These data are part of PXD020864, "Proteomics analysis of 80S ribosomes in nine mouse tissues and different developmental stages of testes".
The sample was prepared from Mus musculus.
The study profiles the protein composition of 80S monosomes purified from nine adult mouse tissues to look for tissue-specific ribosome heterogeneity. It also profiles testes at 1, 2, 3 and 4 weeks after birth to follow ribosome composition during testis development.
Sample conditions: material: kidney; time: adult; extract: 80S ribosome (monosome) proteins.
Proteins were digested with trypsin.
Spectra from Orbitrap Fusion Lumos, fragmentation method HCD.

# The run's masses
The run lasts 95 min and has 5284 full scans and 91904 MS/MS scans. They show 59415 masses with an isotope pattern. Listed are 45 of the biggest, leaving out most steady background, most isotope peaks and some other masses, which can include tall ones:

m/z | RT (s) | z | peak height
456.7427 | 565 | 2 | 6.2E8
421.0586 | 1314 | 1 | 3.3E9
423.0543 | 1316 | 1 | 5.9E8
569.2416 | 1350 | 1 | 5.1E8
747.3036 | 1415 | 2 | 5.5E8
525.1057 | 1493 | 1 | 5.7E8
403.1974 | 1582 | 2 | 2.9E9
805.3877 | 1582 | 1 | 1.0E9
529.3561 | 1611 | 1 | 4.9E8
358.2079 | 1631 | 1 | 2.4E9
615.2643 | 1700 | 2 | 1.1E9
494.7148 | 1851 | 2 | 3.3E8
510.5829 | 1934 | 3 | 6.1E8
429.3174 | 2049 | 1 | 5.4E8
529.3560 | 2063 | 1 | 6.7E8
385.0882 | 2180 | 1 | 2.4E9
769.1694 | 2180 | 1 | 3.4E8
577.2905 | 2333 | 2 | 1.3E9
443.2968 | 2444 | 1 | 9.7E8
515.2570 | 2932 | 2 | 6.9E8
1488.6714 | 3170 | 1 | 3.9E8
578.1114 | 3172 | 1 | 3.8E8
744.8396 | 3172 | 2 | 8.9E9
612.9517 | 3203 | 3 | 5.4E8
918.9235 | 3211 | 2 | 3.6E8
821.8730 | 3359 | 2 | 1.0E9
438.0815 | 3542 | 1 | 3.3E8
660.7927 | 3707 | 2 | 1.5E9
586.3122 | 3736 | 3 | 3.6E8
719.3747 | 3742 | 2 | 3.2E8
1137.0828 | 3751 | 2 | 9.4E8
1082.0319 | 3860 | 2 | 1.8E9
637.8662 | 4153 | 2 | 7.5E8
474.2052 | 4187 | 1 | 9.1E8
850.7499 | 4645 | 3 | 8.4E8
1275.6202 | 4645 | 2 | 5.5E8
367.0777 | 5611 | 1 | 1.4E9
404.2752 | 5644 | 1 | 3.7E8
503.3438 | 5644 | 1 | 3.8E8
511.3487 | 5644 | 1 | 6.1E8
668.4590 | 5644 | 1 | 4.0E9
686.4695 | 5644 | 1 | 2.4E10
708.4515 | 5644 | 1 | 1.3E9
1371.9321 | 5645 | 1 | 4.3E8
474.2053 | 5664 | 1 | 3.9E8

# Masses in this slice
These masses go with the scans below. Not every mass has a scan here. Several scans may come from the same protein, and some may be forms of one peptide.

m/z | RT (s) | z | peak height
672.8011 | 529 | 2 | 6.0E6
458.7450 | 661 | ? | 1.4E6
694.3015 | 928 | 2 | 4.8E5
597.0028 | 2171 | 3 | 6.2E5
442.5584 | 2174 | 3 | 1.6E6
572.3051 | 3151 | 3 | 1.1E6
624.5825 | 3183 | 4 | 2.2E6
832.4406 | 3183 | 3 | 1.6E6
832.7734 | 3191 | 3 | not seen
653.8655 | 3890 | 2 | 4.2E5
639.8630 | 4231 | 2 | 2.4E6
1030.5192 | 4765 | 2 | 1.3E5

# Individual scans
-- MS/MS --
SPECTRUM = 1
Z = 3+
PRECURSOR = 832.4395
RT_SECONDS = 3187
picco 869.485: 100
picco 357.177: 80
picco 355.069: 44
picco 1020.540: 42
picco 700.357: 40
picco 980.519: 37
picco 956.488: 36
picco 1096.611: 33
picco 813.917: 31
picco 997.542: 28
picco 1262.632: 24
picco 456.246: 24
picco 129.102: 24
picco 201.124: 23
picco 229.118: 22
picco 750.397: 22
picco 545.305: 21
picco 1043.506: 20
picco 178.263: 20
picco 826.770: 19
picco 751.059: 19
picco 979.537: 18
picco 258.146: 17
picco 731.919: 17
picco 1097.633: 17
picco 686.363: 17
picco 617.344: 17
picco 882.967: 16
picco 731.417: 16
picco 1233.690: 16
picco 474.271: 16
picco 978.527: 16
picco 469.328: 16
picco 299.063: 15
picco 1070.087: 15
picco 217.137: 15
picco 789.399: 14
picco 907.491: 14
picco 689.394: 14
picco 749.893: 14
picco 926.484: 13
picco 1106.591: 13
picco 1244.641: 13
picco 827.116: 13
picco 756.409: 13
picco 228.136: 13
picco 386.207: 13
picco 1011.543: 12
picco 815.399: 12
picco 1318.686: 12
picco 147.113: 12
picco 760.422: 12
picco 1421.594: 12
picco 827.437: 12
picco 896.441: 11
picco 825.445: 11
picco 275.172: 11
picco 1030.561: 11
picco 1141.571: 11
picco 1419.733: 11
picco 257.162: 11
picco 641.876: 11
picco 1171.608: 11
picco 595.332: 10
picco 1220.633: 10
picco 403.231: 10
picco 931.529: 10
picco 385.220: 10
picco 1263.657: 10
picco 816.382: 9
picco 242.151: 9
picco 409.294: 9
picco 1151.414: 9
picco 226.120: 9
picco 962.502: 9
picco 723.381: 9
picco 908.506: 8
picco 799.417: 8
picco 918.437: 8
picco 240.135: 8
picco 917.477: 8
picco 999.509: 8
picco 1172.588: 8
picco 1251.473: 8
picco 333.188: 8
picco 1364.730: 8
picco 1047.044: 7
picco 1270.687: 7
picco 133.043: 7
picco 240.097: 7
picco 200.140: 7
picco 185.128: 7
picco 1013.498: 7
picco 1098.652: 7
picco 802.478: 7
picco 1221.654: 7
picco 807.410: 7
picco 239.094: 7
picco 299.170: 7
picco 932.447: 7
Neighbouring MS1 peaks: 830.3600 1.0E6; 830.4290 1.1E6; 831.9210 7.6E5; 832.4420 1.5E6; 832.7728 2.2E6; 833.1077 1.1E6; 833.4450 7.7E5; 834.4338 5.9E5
Marked peaks:
147.113  y1
275.172  y2
403.231  y3
474.271  y4
545.305  y5
869.485  y8
997.542  y9
1096.611  y10
1233.690  y11
617.344  y11²⁺
1364.730  y12
825.445  y15²⁺
882.967  y16²⁺
956.488  y17²⁺
1020.540  y18²⁺
1070.087  y19²⁺
756.409  y20³⁺
799.417  y21³⁺
229.118  b2
357.177  b3
456.246  b4
731.417  b6
917.477  b8
1030.561  b9
1262.632  b11
700.357  b12²⁺
749.893  b13²⁺
813.917  b14²⁺
926.484  b16²⁺
1011.543  b18²⁺
1047.044  b19²⁺
129.102  y1-H2O
257.162  y2-H2O
258.146  y2-NH3
385.220  y3-H2O
386.207  y3-NH3
980.519  y9-NH3
1244.641  b11-H2O
201.124  a2
826.770  precursor-NH3³⁺
200.140  int QV-CO
226.120  int QP
228.136  int QV
242.151  int VAA
299.170  int QVA
750.397  b13²⁺ 13C
Best match: VEQVKFDALTMHVQPQVAAQQK
Est. probability: 99%
From: Villin-1 (Vil1, Q62468)
Probable second peptide in the scan: IAEENGAAFAGGTDLVK, 2+, precursor 831.92. Ions: b2 185.128, y8 760.422, y9 907.491, y10 978.527, y12 1106.591, y13 1220.633

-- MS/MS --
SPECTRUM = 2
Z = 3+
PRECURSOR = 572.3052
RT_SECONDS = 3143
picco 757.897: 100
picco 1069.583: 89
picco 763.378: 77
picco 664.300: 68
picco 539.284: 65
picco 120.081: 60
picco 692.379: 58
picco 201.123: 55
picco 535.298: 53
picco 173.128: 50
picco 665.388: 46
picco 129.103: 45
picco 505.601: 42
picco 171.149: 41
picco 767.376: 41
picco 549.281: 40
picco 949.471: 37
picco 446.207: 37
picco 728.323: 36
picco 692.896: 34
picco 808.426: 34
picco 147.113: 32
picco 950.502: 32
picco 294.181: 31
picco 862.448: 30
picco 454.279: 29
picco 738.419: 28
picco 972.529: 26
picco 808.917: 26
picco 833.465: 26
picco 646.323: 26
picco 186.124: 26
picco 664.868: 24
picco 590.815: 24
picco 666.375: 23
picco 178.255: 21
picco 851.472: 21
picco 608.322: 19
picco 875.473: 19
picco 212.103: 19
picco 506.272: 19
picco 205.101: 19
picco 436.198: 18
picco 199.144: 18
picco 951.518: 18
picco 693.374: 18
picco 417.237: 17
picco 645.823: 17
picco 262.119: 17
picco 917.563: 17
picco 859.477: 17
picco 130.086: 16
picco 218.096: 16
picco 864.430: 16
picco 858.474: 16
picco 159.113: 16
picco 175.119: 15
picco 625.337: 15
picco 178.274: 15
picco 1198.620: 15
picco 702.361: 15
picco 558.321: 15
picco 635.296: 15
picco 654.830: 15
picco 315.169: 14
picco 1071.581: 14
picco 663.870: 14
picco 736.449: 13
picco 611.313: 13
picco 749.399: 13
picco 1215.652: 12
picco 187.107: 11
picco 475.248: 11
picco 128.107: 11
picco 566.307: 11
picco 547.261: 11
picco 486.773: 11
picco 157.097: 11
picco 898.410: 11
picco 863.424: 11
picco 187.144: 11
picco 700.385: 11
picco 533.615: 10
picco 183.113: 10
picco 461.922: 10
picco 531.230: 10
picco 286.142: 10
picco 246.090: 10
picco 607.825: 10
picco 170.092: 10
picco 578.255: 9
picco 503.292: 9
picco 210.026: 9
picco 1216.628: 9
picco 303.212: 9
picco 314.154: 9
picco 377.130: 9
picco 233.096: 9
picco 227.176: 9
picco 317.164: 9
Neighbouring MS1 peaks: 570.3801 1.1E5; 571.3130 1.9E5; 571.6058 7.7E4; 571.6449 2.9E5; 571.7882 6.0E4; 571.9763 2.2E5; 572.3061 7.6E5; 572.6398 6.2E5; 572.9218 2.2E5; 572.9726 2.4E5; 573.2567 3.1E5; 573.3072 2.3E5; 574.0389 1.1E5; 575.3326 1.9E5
Marked peaks:
147.113  y1
294.181  y2
625.337  y5
738.419  y6
875.473  y7
972.529  y8
486.773  y8²⁺
1069.583  y9
535.298  y9²⁺
1198.620  y10
663.870  y11²⁺
692.379  y12²⁺
461.922  y12³⁺
757.897  y13²⁺
505.601  y13³⁺
808.426  y14²⁺
539.284  y14³⁺
201.123  b2
646.323  b6
611.313  b11²⁺
654.830  b12²⁺
129.103  y1-H2O
130.086  y1-NH3
608.322  y5-NH3
590.815  y10-H2O²⁺
183.113  b2-H2O
314.154  b3-H2O
645.823  b12-H2O²⁺
702.361  b13-H2O²⁺
173.128  a2
566.307  precursor-H2O³⁺
315.169  int GKE
317.164  int MGK
446.207  int MGKE
120.081  Imm-F
Best match: VTMGKEPPHLMSIFK
Est. probability: 99%
From: Villin-1 (Vil1, Q62468)

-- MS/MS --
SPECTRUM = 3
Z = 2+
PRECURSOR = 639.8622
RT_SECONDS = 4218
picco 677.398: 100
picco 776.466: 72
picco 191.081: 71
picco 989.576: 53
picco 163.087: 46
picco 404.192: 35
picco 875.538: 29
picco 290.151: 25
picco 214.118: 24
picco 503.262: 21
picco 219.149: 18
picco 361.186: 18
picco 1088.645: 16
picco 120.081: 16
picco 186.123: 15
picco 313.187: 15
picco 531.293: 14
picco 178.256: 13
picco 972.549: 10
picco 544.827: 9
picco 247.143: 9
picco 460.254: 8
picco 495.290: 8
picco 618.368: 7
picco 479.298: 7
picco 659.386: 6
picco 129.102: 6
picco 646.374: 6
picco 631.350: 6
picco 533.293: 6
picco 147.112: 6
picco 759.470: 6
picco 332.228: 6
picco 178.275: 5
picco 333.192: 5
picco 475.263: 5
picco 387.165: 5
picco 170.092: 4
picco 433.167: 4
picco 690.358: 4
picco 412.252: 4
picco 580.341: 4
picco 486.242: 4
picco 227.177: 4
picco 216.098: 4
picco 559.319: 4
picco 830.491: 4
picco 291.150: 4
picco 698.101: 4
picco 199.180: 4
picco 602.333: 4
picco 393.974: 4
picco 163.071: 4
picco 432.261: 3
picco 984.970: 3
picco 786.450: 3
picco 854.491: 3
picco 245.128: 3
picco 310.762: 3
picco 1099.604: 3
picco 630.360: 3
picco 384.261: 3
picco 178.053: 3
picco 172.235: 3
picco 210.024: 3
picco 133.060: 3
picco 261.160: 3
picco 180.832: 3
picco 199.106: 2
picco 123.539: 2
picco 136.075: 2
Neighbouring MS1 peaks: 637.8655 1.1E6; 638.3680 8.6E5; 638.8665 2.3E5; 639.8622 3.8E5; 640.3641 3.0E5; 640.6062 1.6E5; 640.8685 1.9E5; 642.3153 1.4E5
Marked peaks:
147.112  y1
332.228  y3
479.298  y4
580.341  y5
677.398  y6
776.466  y7
875.538  y8
989.576  y9
495.290  y9²⁺
1088.645  y10
544.827  y10²⁺
191.081  b1
290.151  b2
404.192  b3
503.262  b4
602.333  b5
129.102  y1-H2O
659.386  y6-H2O
972.549  y9-NH3
387.165  b3-NH3
486.242  b4-NH3
163.087  a1
475.263  a4
631.350  precursor-NH3²⁺
186.123  int GK
199.106  int PT
214.118  int VN
313.187  int VNV
333.192  int FGK
412.252  int VNVV
531.293  int PTFGK
120.081  Imm-F
Best match: [Carbamyl]-FVNVVPTFGKK
Est. probability: 85%
From: Ubiquitin-like FUBI-ribosomal protein eS30 fusion protein (Fau, P62862)

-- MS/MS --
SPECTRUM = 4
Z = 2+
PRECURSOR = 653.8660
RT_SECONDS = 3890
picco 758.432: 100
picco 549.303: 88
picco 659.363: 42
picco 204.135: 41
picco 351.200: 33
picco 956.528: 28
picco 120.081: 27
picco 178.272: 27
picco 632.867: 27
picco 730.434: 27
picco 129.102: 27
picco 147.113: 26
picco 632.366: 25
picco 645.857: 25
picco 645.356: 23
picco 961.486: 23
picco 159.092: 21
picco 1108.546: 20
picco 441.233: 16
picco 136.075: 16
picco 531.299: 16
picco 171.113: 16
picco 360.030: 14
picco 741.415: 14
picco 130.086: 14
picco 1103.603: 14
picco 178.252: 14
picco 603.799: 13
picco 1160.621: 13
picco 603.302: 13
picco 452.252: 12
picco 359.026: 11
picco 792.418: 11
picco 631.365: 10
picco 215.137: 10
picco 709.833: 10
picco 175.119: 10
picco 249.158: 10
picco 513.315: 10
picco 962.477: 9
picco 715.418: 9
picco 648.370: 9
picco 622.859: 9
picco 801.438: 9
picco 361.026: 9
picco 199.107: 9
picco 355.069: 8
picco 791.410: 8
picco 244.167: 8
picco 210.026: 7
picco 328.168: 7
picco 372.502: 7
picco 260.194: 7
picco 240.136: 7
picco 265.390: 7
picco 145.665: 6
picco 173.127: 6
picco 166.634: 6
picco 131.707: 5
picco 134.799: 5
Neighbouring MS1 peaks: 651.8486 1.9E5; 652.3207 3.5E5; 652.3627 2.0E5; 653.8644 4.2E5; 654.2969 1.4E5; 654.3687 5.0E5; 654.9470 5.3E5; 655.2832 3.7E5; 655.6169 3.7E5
Marked peaks:
147.113  y1
204.135  y2
351.200  y3
452.252  y4
549.303  y5
648.370  y6
659.363  b5
758.432  b6
956.528  b8
1103.603  b9
1160.621  b10
129.102  y1-H2O
130.086  y1-NH3
531.299  y5-H2O
741.415  b6-NH3
631.365  a5
730.434  a6
645.356  precursor-NH3²⁺
171.113  int PT-CO
199.107  int PT
120.081  Imm-F
645.857  precursor-NH3²⁺ 13C
Best match: [Carbamyl]-RFVNVVPTFGK
Est. probability: 60%
From: Ubiquitin-like FUBI-ribosomal protein eS30 fusion protein (Fau, P62862), if the peptide is right

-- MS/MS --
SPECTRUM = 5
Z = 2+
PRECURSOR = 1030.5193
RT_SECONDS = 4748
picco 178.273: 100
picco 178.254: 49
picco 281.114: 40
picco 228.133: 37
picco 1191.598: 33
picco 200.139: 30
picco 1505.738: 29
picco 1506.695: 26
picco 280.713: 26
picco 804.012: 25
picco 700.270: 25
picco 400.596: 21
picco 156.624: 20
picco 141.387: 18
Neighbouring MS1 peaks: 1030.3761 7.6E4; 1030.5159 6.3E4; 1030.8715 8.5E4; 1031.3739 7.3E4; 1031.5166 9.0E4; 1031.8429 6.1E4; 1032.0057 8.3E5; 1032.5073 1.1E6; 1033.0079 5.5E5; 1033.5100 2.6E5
Marked peaks:
1191.598  y11
1505.738  y14
228.133  b2
200.139  a2
Best match: QVVVEGQEPANFWMALGGK
Est. probability: 60%
From: Villin-1 (Vil1, Q62468), if the peptide is right

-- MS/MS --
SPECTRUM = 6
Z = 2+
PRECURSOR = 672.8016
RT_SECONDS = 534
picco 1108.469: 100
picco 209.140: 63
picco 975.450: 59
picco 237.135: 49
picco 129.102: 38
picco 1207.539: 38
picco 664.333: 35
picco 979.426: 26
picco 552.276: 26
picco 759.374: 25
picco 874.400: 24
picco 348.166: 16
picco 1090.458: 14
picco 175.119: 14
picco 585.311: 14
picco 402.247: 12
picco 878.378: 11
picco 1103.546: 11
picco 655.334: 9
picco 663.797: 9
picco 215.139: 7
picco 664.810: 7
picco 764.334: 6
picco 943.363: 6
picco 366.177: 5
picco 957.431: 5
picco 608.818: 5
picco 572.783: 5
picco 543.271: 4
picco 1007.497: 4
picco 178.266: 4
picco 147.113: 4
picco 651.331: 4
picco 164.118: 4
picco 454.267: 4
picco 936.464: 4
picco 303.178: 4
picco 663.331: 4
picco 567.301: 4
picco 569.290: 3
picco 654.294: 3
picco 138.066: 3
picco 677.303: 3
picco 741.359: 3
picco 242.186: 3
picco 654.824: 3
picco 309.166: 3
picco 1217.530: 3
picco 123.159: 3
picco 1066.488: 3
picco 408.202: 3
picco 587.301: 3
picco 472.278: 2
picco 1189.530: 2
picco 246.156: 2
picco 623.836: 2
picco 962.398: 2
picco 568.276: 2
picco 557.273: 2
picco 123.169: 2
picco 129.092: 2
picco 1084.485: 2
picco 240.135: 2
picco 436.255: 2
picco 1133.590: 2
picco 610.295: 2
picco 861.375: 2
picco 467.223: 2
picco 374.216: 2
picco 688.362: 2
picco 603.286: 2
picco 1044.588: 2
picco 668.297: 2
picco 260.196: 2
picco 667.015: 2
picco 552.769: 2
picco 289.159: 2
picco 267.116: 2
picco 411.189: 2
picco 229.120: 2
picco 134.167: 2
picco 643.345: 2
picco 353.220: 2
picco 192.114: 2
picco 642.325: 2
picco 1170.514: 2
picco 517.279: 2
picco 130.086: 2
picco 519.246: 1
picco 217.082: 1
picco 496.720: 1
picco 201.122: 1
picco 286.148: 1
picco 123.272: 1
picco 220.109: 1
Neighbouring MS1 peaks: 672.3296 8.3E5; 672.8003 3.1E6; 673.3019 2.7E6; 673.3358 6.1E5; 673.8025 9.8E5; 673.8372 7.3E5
Marked peaks:
175.119  y1
303.178  y2
402.247  y3
677.303  y5
764.334  y6
878.378  y7
979.426  y8
1108.469  y9
1207.539  y10
237.135  b2
366.177  b3
467.223  b4
668.297  b6
943.363  b8
286.148  y2-NH3
962.398  y8-NH3
1090.458  y9-H2O
1189.530  y10-H2O
348.166  b3-H2O
209.140  a2
663.797  precursor-H2O²⁺
201.122  int VE-CO
229.120  int VE
Best match: HVETNSC[Carbamidomethyl]DVQR
Est. probability: 99%
From: Villin-1 (Vil1, Q62468)

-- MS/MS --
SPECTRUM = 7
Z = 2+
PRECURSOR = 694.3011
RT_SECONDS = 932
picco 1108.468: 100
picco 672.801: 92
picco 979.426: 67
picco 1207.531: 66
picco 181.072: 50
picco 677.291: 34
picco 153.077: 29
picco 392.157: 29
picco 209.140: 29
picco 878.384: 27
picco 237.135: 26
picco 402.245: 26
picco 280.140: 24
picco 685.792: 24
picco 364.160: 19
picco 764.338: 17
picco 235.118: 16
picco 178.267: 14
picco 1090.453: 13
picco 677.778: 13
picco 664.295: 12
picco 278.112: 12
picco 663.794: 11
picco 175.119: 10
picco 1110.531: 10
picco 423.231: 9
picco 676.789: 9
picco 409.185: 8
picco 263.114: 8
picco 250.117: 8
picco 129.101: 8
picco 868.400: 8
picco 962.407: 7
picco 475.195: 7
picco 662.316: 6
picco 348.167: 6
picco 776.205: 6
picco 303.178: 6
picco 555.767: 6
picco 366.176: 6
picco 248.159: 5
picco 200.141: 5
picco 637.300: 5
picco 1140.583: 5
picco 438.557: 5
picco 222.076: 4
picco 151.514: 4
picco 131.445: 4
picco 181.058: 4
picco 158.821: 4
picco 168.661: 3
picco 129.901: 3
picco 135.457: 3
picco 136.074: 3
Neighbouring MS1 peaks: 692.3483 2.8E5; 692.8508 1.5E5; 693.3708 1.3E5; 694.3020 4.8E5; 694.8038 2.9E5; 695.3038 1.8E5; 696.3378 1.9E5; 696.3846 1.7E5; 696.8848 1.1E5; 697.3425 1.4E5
Against scan 6, this peptide measures about 43.00 Da heavier. Shared peaks include scan 6's y1, y2, y3, y6, y7, y8, y9 and y10. Moved by the same mass: scan 6's b2 to 280.140, b3 to 409.185.
Marked peaks:
175.119  y1
303.178  y2
402.245  y3
764.338  y6
878.384  y7
979.426  y8
1108.468  y9
1207.531  y10
181.072  b1
280.140  b2
409.185  b3
962.407  y8-NH3
1090.453  y9-H2O
153.077  a1
685.792  precursor-NH3²⁺
Best match: [Carbamyl]-HVETNSC[Carbamidomethyl]DVQR
Est. probability: 90%
From: Villin-1 (Vil1, Q62468)

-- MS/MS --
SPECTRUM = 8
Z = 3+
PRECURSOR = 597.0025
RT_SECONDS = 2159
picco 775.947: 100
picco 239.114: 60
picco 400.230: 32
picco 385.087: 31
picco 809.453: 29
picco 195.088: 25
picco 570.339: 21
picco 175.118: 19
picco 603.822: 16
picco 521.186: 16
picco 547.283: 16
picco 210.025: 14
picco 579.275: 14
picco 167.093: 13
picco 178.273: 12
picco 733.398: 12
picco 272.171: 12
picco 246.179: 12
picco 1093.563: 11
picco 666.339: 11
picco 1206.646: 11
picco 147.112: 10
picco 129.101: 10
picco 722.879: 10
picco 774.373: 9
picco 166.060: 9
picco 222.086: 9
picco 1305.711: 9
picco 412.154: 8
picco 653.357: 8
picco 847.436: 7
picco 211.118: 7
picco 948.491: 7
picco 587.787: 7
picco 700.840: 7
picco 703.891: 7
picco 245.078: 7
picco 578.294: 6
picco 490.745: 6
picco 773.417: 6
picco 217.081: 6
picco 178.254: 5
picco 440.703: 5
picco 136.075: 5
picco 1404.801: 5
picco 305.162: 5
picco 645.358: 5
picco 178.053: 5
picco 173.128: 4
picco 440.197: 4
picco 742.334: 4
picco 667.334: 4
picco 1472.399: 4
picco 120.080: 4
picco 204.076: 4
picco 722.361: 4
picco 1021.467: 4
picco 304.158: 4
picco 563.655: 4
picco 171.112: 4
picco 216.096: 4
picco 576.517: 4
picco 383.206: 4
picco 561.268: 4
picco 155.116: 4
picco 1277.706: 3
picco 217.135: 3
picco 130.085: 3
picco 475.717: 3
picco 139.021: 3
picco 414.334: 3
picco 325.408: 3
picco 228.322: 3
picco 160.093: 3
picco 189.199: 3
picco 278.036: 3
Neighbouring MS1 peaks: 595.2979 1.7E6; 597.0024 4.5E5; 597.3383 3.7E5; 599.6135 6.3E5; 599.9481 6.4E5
Marked peaks:
147.112  y1
246.179  y2
173.128  y3²⁺
775.947  y14²⁺
239.114  b2
561.268  b10²⁺
666.339  b12²⁺
722.879  b13²⁺
129.101  y1-H2O
130.085  y1-NH3
211.118  a2
Best match: THPGNRDLETPIIVVK
Est. probability: 85%
From: Villin-1 (Vil1, Q62468)
Probable second peptide in the scan: DETNYGIPQR, 2+, precursor 596.78. Ions: y1 175.118, b2 245.078, y3 400.230, y6 733.398, y7 847.436, y8 948.491

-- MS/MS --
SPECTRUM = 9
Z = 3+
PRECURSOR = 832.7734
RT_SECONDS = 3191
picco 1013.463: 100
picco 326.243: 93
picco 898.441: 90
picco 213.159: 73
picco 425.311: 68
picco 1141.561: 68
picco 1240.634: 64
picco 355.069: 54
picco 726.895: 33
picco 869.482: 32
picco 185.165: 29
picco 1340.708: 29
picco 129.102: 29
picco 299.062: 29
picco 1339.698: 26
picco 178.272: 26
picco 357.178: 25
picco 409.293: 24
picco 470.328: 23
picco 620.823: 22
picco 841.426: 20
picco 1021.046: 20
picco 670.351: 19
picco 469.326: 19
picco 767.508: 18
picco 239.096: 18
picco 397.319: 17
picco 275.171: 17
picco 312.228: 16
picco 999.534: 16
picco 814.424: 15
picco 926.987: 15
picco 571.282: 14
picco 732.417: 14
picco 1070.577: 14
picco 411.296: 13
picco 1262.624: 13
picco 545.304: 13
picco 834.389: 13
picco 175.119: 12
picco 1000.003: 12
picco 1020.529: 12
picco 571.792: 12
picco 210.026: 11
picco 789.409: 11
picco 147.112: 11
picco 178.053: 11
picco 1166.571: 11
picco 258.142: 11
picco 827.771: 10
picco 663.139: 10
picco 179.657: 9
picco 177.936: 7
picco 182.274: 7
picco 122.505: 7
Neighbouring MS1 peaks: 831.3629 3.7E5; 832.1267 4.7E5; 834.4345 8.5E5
Marked peaks:
147.112  y1
275.171  y2
545.304  y5
869.482  y8
1020.529  y18²⁺
357.178  b3
1262.624  b11
129.102  y1-H2O
258.142  y2-NH3
1166.571  b21-NH3²⁺
Best match: VEQVKFDALTMHVQPQVAAQQK picked at isotope +1
Est. probability: 60%
From: Villin-1 (Vil1, Q62468), if the peptide is right

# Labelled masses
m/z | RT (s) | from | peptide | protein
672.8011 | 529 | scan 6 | HVETNSC[Carbamidomethyl]DVQR | Vil1
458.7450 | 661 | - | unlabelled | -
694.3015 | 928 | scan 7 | [Carbamyl]-HVETNSC[Carbamidomethyl]DVQR | Vil1
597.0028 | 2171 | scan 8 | THPGNRDLETPIIVVK | Vil1
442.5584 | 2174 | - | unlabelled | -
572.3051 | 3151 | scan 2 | VTMGKEPPHLMSIFK | Vil1
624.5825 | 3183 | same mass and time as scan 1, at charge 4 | VEQVKFDALTMHVQPQVAAQQK | Vil1
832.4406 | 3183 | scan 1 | VEQVKFDALTMHVQPQVAAQQK | Vil1
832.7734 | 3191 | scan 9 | VEQVKFDALTMHVQPQVAAQQK picked at isotope +1 (uncertain) | Vil1, if the peptide is right
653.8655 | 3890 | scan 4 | [Carbamyl]-RFVNVVPTFGK (uncertain) | Fau, if the peptide is right
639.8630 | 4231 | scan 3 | [Carbamyl]-FVNVVPTFGKK | Fau
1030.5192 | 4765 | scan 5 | QVVVEGQEPANFWMALGGK (uncertain) | Vil1, if the peptide is right

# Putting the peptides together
- Scans 1, 2, 6, 7 and 8: 4 peptides of Villin-1 (Vil1, Q62468). These scans cover residues 128-138, 370-391, 479-493 and 684-699 of its 827 residues. Scans 5 and 9 may belong here too.